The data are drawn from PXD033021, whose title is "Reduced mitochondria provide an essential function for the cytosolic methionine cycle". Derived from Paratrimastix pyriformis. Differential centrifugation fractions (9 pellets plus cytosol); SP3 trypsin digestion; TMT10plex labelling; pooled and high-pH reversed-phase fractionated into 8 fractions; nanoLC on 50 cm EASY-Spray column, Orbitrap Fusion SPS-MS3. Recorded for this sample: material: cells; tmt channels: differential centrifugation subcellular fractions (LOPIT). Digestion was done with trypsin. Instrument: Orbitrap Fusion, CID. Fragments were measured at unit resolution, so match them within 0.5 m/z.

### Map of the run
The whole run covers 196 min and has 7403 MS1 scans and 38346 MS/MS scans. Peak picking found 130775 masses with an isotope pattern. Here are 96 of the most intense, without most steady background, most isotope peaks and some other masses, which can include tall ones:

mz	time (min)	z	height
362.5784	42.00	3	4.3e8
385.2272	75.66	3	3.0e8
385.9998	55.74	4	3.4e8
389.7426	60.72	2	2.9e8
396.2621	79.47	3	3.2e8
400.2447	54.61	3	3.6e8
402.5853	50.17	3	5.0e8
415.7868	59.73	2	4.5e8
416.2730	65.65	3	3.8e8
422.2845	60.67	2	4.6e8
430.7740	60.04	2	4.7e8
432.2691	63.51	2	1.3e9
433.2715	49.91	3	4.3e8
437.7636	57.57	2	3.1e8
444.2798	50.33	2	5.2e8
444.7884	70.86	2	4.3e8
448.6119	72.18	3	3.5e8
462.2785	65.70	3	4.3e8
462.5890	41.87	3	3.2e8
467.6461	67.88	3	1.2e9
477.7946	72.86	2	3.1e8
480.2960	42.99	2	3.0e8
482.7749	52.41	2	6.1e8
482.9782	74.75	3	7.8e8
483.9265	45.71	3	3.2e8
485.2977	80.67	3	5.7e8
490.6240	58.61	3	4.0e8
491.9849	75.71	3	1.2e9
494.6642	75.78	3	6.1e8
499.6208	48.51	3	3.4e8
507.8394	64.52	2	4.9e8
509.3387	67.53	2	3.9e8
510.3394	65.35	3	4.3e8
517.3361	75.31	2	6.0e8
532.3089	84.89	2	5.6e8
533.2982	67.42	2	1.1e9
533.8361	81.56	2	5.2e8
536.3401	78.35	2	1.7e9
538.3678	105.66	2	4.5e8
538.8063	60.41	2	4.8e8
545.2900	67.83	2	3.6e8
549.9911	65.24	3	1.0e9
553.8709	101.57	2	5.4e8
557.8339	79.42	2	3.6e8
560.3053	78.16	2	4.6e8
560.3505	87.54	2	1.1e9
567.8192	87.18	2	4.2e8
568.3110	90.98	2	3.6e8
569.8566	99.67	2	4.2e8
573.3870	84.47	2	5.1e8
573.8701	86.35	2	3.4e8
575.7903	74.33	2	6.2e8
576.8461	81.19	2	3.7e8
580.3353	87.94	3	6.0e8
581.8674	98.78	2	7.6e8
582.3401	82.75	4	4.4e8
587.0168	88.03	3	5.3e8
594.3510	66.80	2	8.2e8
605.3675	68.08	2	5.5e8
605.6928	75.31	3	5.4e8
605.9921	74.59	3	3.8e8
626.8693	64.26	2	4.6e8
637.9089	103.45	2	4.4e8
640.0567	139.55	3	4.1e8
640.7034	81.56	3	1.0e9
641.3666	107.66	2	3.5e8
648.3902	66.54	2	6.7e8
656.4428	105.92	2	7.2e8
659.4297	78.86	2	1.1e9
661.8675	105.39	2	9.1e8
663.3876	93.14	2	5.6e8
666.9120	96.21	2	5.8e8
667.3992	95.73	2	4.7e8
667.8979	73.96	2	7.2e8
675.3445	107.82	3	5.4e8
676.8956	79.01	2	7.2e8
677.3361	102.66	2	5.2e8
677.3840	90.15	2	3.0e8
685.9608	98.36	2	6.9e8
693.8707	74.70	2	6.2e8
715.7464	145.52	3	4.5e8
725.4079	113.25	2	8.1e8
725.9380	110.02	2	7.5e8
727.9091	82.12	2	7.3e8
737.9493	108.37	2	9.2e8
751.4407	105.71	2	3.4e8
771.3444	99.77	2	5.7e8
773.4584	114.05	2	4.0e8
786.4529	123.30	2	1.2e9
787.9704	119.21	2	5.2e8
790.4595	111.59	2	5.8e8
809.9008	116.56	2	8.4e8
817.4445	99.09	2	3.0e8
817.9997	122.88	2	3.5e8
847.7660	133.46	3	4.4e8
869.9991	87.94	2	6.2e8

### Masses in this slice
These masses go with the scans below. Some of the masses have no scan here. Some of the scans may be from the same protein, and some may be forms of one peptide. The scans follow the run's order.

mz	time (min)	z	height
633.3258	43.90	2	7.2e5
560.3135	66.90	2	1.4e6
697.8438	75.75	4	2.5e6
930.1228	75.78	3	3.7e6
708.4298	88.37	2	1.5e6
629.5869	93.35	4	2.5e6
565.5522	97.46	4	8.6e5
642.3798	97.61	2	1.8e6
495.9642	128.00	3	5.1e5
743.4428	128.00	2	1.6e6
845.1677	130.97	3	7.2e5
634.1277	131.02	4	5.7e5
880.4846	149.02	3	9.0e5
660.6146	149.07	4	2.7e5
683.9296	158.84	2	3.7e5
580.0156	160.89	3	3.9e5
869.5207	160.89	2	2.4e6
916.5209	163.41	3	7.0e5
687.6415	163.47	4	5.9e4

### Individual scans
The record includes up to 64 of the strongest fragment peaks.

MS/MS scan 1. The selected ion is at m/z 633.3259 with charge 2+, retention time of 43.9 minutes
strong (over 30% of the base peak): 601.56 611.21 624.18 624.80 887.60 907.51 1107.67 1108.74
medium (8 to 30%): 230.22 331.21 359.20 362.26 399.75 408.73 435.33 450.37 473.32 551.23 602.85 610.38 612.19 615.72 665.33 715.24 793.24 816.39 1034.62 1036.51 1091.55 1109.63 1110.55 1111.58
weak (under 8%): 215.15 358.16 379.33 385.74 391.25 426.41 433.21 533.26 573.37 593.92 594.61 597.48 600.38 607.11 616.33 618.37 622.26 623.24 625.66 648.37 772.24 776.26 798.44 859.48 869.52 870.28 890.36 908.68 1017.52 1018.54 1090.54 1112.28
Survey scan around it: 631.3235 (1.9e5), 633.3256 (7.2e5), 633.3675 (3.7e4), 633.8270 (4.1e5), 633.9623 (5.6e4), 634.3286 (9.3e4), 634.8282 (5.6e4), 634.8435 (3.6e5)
Labelled peaks:
379.33 → y3 +FGR
450.37 → y4 +A
551.23 → y5 +T
665.33 → y6 +N
793.24 → y7 +Q
907.51 → y8 +N
359.20 → b1 +(+229.16)-E
473.32 → b2 +N
601.56 → b3 +Q
715.24 → b4 +N
816.39 → b5 +T
887.60 → b6 +A
1034.62 → b7 +F
1091.55 → b8 +G
215.15 → y2-NH3
362.26 → y3-NH3
433.21 → y4-NH3
533.26 → y5-H2O
648.37 → y6-NH3
890.36 → y8-NH3
798.44 → b5-H2O
869.52 → b6-H2O
1017.52 → b7-NH3
331.21 → a1
573.37 → a3
859.48 → a6
624.80 → precursor-H2O^2
908.68 → y8 13C
Suggested sequence: (+229.16)-ENQNTAFGR, probability 99%
From: GH3 auxin-responsive promoter-binding protein (PAPYR_4907, A0ABQ8UL01)

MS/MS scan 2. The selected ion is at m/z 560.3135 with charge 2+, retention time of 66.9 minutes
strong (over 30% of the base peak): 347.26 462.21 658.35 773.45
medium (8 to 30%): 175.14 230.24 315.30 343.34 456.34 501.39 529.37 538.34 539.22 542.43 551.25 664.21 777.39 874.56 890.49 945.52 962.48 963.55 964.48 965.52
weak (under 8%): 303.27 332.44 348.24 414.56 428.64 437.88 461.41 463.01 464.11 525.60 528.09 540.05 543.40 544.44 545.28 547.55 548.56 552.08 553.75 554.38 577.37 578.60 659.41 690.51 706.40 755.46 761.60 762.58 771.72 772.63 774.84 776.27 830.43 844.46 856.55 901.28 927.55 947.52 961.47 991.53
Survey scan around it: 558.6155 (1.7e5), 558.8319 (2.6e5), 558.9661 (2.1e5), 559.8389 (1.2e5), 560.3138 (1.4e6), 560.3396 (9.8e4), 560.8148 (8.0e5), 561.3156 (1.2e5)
Labelled peaks:
175.14 → y1 +R
347.26 → y3 +TA
462.21 → y4 +D
577.37 → y5 +D
664.21 → y6 +S
777.39 → y7 +L
343.34 → b1 +(+229.16)-L
456.34 → b2 +L
543.40 → b3 +S
658.35 → b4 +D
773.45 → b5 +D
874.56 → b6 +T
945.52 → b7 +A
755.46 → b5-H2O
856.55 → b6-H2O
927.55 → b7-H2O
315.30 → a1
551.25 → precursor-H2O^2
463.01 → y4 13C
659.41 → b4 13C
Suggested sequence: (+229.16)-LLSDDTAR, probability 99%
From: GH3 auxin-responsive promoter-binding protein (PAPYR_4907, A0ABQ8UL01)

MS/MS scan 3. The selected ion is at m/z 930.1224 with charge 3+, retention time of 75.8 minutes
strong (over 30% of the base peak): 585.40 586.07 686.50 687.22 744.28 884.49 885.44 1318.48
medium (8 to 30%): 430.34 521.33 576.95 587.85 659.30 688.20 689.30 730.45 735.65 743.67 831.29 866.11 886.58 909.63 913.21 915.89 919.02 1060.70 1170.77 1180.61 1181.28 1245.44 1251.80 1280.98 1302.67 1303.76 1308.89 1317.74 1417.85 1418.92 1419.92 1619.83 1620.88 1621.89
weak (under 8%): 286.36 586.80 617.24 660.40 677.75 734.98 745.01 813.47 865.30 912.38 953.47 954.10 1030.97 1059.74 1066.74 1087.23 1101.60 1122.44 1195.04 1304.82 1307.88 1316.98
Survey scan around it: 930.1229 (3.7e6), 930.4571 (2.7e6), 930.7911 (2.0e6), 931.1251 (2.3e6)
Labelled peaks:
617.24 → y6
884.49 → y9 +PVA
585.40 → y11^2 +ER
686.50 → y13^2 +SD
744.28 → y14^2 +D
865.30 → y16^2 +QD
430.34 → b2 +(+229.16)-AE
659.30 → b5 +SAA
730.45 → b6 +A
831.29 → b7 +T
1059.74 → b9 +VE
1302.67 → b11 +QD
1417.85 → b12 +D
1619.83 → b14 +SD
1307.88 → b24^2
734.98 → y14-H2O^2
813.47 → b7-H2O
1620.88 → b14 13C
Suggested sequence: (+229.16)-AESAAATVEQDDSDERPVASQLGGR, probability 99%
From: Ribosomal RNA-processing protein 42 (PAPYR_3831, A0ABQ8URE8)

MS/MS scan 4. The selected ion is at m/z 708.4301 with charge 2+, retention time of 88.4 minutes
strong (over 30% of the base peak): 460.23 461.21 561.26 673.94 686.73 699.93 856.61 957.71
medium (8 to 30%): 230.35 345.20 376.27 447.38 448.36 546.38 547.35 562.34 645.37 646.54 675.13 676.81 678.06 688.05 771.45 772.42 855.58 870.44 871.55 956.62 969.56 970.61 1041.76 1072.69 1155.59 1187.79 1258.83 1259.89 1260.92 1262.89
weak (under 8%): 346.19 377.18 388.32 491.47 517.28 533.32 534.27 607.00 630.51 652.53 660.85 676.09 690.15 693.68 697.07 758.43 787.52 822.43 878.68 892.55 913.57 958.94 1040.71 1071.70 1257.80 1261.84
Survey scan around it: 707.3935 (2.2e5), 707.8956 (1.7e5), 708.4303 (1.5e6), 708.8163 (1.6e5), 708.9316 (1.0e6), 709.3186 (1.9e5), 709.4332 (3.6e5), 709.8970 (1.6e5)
Labelled peaks:
376.27 → y1 +K(+229.16)
447.38 → y2 +A
546.38 → y3 +V
645.37 → y4 +V
758.43 → y5 +I
855.58 → y6 +P
956.62 → y7 +T
1071.70 → y8 +D
345.20 → b1 +(+229.16)-D
460.23 → b2 +D
561.26 → b3 +T
771.45 → b5 +PI
870.44 → b6 +V
969.56 → b7 +V
1040.71 → b8 +A
533.32 → a3
448.36 → y2 13C
461.21 → b2 13C
772.42 → b5 13C
Suggested sequence: (+229.16)-DDTPIVVAK(+229.16), probability 99%
From: non-specific serine/threonine protein kinase (PAPYR_11773, A0ABQ8U336)

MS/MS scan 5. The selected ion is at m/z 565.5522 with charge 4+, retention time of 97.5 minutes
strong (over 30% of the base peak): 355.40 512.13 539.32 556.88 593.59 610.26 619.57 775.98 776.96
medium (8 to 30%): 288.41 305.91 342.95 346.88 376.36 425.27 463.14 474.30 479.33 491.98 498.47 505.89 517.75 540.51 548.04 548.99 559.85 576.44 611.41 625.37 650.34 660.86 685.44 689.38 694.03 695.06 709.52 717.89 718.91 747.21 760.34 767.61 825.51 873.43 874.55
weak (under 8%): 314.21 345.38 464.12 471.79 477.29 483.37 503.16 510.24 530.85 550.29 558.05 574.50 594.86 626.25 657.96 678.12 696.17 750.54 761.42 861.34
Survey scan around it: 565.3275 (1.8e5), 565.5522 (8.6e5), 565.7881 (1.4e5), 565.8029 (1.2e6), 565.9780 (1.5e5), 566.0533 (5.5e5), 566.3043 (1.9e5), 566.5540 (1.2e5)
Labelled peaks:
425.27 → y3 +HLR
539.32 → y4 +N
610.26 → y5 +A
305.91 → y5^2
355.40 → y6^2 +V
512.13 → y9^2 +PTD
625.37 → y11^2 +NL
694.03 → y12^2 +H
750.54 → y13^2 +L
576.44 → b3 +(+229.16)-DAC(+57.02)
689.38 → b4 +L
760.34 → b5 +A
873.43 → b6 +L
505.89 → b7^2 +H
619.57 → b9^2 +NL
775.98 → b12^2 +PTD
825.51 → b13^2 +V
463.14 → y12^3 or y8^2
709.52 → y6 or b11-H2O^2
540.51 → y4 13C
611.41 → y5 13C
761.42 → b5 13C
874.55 → b6 13C
Suggested sequence: (+229.16)-DAC(+57.02)LALHNLPTDVANHLR, probability 99%
From: Non-SMC condensin II complex subunit D3 L homeolog (PAPYR_733, A0ABQ8V0W3)

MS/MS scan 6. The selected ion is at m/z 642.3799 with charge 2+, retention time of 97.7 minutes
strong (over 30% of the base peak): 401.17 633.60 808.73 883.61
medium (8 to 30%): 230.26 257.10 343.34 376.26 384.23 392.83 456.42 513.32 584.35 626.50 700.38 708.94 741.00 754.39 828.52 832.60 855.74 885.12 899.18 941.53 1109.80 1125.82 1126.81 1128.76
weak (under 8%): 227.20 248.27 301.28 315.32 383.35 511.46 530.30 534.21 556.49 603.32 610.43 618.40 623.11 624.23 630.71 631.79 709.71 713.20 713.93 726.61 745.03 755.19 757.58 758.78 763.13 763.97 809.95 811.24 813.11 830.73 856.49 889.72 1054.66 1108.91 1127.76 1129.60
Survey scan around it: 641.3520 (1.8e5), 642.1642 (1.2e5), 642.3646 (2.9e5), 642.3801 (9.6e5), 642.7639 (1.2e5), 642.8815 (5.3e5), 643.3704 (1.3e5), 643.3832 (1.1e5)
Labelled peaks:
401.17 → y3 +PER
530.30 → y4 +E
700.38 → y6 +GL
828.52 → y7 +Q
941.53 → y8 +L
343.34 → b1 +(+229.16)-L
456.42 → b2 +L
584.35 → b3 +Q
754.39 → b5 +GL
883.61 → b6 +E
1109.80 → b8 +PE
383.35 → y3-H2O
384.23 → y3-NH3
513.32 → y4-NH3
315.32 → a1
556.49 → a3
726.61 → a5
633.60 → precursor-H2O^2
Suggested sequence: (+229.16)-LLQGLEPER, probability 85%
From: non-specific serine/threonine protein kinase (PAPYR_11773, A0ABQ8U336)

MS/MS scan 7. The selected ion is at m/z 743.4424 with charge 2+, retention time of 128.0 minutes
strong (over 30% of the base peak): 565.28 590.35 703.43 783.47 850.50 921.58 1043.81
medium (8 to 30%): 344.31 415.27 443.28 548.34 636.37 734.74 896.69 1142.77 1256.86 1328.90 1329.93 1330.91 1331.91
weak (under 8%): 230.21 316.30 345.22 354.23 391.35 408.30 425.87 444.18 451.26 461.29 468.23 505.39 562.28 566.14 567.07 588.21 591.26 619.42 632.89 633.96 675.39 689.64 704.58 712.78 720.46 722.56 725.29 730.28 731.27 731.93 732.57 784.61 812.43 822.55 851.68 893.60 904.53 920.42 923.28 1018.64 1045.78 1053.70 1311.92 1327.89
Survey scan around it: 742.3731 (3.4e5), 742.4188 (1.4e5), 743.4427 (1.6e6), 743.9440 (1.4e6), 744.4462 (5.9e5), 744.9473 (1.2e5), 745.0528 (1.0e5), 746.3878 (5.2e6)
Labelled peaks:
468.23 → y4
565.28 → y5 +P
636.37 → y6 +A
783.47 → y7 +F
896.69 → y8 +L
1043.81 → y9 +F
1142.77 → y10 +V
344.31 → b1 +(+229.16)-N
443.28 → b2 +V
590.35 → b3 +F
703.43 → b4 +L
850.50 → b5 +F
921.58 → b6 +A
1018.64 → b7 +P
354.23 → y3-NH3
451.26 → y4-NH3
548.34 → y5-NH3
619.42 → y6-NH3
904.53 → b6-NH3
316.30 → a1
415.27 → a2
562.28 → a3
675.39 → a4
822.55 → a5
893.60 → a6
734.74 → precursor-H2O^2
444.18 → b2 13C
566.14 → y5 13C
591.26 → b3 13C
704.58 → b4 13C
784.61 → y7 13C
851.68 → b5 13C
Suggested sequence: (+229.16)-NVFLFAPPPVR, probability 99%
From: Phosphatidylinositol glycan anchor biosynthesis class U protein (PAPYR_446, A0ABQ8UVR3)

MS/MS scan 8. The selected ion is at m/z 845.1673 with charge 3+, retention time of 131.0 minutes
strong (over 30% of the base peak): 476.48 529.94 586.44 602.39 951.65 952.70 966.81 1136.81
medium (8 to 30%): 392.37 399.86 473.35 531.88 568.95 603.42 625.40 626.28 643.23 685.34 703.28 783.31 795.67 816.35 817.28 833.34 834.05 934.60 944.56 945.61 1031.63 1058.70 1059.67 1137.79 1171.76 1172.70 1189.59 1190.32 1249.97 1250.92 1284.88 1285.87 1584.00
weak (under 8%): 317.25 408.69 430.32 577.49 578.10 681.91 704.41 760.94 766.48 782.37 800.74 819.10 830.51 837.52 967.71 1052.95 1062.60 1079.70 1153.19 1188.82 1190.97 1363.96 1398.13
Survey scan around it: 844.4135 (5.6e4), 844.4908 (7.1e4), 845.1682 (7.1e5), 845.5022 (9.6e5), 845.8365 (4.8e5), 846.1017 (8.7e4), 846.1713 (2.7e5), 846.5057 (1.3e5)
Labelled peaks:
473.35 → y2 +PK(+229.16)
392.37 → y5^2 +PGR
951.65 → y7 +PA
476.48 → y7^2
1136.81 → y9 +GQ
568.95 → y9^2
1249.97 → y10 +L
625.40 → y10^2
681.91 → y11^2 +L
795.67 → y13^2 +NL
966.81 → y16^2 +TLQ
1052.95 → y18^2 +GD
317.25 → b1 +(+229.16)-S
430.32 → b2 +L
602.39 → b4 +GD
703.28 → b5 +T
816.35 → b6 +L
944.56 → b7 +Q
1058.70 → b8 +N
529.94 → b8^2
1171.76 → b9 +L
586.44 → b9^2
1284.88 → b10 +L
643.23 → b10^2
766.48 → y5-NH3
837.52 → y6-NH3
934.60 → y7-NH3
1062.60 → y8-NH3
685.34 → b5-H2O
783.31 → y5 or b13-H2O^2
603.42 → b4 13C
704.41 → b5 13C
817.28 → b6 13C
945.61 → b7 13C
952.70 → y7 13C
1059.67 → b8 13C
1137.79 → y9 13C
1172.70 → b9 13C
1250.92 → y10 13C
1285.87 → b10 13C
Suggested sequence: (+229.16)-SLGDTLQNLLLGQPAPGRPK(+229.16), probability 99%
From: Phosphatidylinositol glycan anchor biosynthesis class U protein (PAPYR_446, A0ABQ8UVR3)

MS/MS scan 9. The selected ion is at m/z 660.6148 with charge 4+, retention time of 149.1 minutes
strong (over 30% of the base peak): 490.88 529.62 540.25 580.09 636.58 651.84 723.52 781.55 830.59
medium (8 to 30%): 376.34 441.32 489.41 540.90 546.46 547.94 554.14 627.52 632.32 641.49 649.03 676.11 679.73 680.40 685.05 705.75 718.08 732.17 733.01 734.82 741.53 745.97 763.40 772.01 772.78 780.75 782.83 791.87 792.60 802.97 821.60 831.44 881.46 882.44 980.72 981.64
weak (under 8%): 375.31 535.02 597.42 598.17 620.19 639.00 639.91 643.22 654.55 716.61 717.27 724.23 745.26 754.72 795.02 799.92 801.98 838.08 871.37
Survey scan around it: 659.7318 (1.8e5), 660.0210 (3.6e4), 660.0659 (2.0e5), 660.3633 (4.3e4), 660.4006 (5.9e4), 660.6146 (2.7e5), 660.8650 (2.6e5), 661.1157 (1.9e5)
Labelled peaks:
375.31 → y3 +EAR
529.62 → y7^2
580.09 → y8^2 +T
636.58 → y9^2 +I
723.52 → y11^2 +SS
830.59 → y13^2 +VD
881.46 → b5
980.72 → b6 +V
641.49 → b9^2 +VDS
685.05 → b10^2 +S
741.53 → b11^2 +I
716.61 → b4-H2O
676.11 → b10-H2O^2
882.44 → b5 13C
981.64 → b6 13C
Suggested sequence: (+229.16)-ELFDFVVDSSITPDK(+229.16)LEAR, probability 99%
From: non-specific serine/threonine protein kinase (PAPYR_11773, A0ABQ8U336)

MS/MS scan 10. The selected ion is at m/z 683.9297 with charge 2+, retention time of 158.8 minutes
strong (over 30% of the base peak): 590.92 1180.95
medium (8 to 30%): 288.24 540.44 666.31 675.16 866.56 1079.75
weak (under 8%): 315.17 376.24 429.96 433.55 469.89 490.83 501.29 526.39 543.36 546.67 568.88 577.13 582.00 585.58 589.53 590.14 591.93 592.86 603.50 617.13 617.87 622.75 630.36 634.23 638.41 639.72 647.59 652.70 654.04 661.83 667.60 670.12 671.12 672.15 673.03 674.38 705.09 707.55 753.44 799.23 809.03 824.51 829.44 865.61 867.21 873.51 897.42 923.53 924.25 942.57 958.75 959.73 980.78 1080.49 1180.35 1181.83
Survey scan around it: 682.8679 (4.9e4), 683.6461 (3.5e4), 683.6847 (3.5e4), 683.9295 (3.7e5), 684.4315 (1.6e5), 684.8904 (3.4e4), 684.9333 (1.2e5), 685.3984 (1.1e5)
Labelled peaks:
288.24 → y3 +TPA
824.51 → y8
543.36 → b3 +(+229.16)-TVL
753.44 → b5 +PL
866.56 → b6 +L
980.78 → b7 +N
1079.75 → b8 +V
1180.95 → b9 +T
675.16 → precursor-H2O^2
1181.83 → b9 13C
Suggested sequence: (+229.16)-TVLPLLNVTPA, probability 99%
From: Ribosomal RNA-processing protein 42 (PAPYR_3831, A0ABQ8URE8)

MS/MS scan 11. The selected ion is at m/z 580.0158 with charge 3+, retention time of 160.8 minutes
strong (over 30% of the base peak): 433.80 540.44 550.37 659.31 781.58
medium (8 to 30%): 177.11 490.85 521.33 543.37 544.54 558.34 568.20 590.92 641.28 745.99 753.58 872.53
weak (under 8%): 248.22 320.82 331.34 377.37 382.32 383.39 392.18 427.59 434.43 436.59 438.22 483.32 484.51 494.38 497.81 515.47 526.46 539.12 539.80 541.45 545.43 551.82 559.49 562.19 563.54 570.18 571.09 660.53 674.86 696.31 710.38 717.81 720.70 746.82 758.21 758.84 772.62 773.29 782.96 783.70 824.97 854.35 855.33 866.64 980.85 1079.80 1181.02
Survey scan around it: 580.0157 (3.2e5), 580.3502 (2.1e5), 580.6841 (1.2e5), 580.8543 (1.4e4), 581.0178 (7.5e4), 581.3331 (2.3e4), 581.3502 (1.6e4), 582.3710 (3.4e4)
Compared with scan 10, this peptide measures about 371.18 Da heavier. Shared peaks include scan 10's b3, b5, b6 and b8. Shifted by that mass: scan 10's y3 to 659.31 (y8 here).
Labelled peaks:
177.11 → y2 +SA
248.22 → y3 +A
558.34 → y7
659.31 → y8 +T
872.53 → y10 +NV
331.34 → b1 +(+229.16)-T
543.37 → b3 +VL
753.58 → b5 +PL
866.64 → b6 +L
433.80 → b6^2
490.85 → b7^2 +N
1079.80 → b8 +V
540.44 → b8^2
590.92 → b9^2 +T
745.99 → b13^2
781.58 → b14^2 +A
641.28 → y8-H2O
772.62 → b14-H2O^2
515.47 → a3
559.49 → y7 13C
Suggested sequence: (+229.16)-TVLPLLNVTPAAAASA, probability 99%
From: Ribosomal RNA-processing protein 42 (PAPYR_3831, A0ABQ8URE8)

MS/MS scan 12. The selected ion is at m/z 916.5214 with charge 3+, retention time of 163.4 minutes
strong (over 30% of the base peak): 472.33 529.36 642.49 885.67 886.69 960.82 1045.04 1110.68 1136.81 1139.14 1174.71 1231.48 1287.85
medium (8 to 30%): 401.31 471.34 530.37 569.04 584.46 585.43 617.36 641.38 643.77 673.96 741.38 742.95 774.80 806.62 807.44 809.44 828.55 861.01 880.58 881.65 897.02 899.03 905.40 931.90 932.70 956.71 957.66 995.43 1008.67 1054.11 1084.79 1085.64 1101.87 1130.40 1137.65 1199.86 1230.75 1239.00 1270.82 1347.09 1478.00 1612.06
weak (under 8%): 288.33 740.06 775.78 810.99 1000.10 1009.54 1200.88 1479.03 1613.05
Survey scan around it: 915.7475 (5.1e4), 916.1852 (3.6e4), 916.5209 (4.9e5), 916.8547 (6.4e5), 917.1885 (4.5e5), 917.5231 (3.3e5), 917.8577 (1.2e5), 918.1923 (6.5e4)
Labelled peaks:
288.33 → y2 +IR
401.31 → y3 +L
472.33 → y4 +A
529.36 → y5 +G
642.49 → y6 +L
828.55 → y8 +SV
885.67 → y9 +G
956.71 → y10 +A
1084.79 → y12 +GA
1199.86 → y13 +D
1270.82 → y14 +A
1612.06 → y17 +PLM
806.62 → y17^2
1231.48 → y26^2
471.34 → b3 +(+229.16)-GAL
584.46 → b4 +L
641.38 → b5 +G
809.44 → b7 +PA
880.58 → b8 +A
1008.67 → b9 +Q
1136.81 → b10 +Q
569.04 → b10^2
673.96 → b12^2 +PL
1478.00 → b13 +M
861.01 → b16^2 +ADG
960.82 → b19^2 +AAG
1230.75 → b25^2
530.37 → y5 13C
585.43 → b4 13C
886.69 → y9 13C
957.66 → y10 13C
1009.54 → b9 13C
1085.64 → y12 13C
1137.65 → b10 13C
1200.88 → y13 13C
1479.03 → b13 13C
1613.05 → y17 13C
Suggested sequence: (+229.16)-GALLGPAAQQPLMADGAAGSVLGALIR, probability 99%
From: Phosphatidylinositol glycan anchor biosynthesis class U protein (PAPYR_446, A0ABQ8UVR3)

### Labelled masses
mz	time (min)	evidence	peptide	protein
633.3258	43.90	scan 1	(+229.16)-ENQNTAFGR	GH3 auxin-responsive promoter-binding protein (A0ABQ8UL01)
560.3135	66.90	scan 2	(+229.16)-LLSDDTAR	GH3 auxin-responsive promoter-binding protein (A0ABQ8UL01)
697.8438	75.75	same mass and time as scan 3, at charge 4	(+229.16)-AESAAATVEQDDSDERPVASQLGGR	Ribosomal RNA-processing protein 42 (A0ABQ8URE8)
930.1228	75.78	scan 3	(+229.16)-AESAAATVEQDDSDERPVASQLGGR	Ribosomal RNA-processing protein 42 (A0ABQ8URE8)
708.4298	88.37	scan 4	(+229.16)-DDTPIVVAK(+229.16)	non-specific serine/threonine protein kinase (A0ABQ8U336)
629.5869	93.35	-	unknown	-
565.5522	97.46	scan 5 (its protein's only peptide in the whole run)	(+229.16)-DAC(+57.02)LALHNLPTDVANHLR	Non-SMC condensin II complex subunit D3 L homeolog (A0ABQ8V0W3) (rests on one peptide)
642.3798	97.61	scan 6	(+229.16)-LLQGLEPER	non-specific serine/threonine protein kinase (A0ABQ8U336)
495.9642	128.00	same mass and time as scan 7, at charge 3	(+229.16)-NVFLFAPPPVR	Phosphatidylinositol glycan anchor biosynthesis class U protein (A0ABQ8UVR3)
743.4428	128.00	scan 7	(+229.16)-NVFLFAPPPVR	Phosphatidylinositol glycan anchor biosynthesis class U protein (A0ABQ8UVR3)
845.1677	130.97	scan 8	(+229.16)-SLGDTLQNLLLGQPAPGRPK(+229.16)	Phosphatidylinositol glycan anchor biosynthesis class U protein (A0ABQ8UVR3)
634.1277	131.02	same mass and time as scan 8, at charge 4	(+229.16)-SLGDTLQNLLLGQPAPGRPK(+229.16)	Phosphatidylinositol glycan anchor biosynthesis class U protein (A0ABQ8UVR3)
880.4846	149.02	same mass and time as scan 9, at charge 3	(+229.16)-ELFDFVVDSSITPDK(+229.16)LEAR	non-specific serine/threonine protein kinase (A0ABQ8U336)
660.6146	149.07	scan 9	(+229.16)-ELFDFVVDSSITPDK(+229.16)LEAR	non-specific serine/threonine protein kinase (A0ABQ8U336)
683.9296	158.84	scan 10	(+229.16)-TVLPLLNVTPA	Ribosomal RNA-processing protein 42 (A0ABQ8URE8)
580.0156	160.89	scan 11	(+229.16)-TVLPLLNVTPAAAASA	Ribosomal RNA-processing protein 42 (A0ABQ8URE8)
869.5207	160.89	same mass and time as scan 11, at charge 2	(+229.16)-TVLPLLNVTPAAAASA	Ribosomal RNA-processing protein 42 (A0ABQ8URE8)
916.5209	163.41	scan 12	(+229.16)-GALLGPAAQQPLMADGAAGSVLGALIR	Phosphatidylinositol glycan anchor biosynthesis class U protein (A0ABQ8UVR3)
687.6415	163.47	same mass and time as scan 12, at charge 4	(+229.16)-GALLGPAAQQPLMADGAAGSVLGALIR	Phosphatidylinositol glycan anchor biosynthesis class U protein (A0ABQ8UVR3)

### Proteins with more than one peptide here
- Scans 1 and 2: 2 peptides of GH3 auxin-responsive promoter-binding protein (PAPYR_4907, A0ABQ8UL01). These scans cover residues 153-160 and 524-532 of its 1085 residues.
- Scans 3, 10 and 11: 3 peptides of Ribosomal RNA-processing protein 42 (PAPYR_3831, A0ABQ8URE8). These scans cover residues 73-97 and 397-412 of its 412 residues.
- Scans 4, 6 and 9: 3 peptides of non-specific serine/threonine protein kinase (PAPYR_11773, A0ABQ8U336). These scans cover residues 355-373, 698-706 and 894-902 of its 984 residues.
- Scans 7, 8 and 12: 3 peptides of Phosphatidylinositol glycan anchor biosynthesis class U protein (PAPYR_446, A0ABQ8UVR3). These scans cover residues 909-919, 1533-1559 and 1606-1625 of its 2279 residues.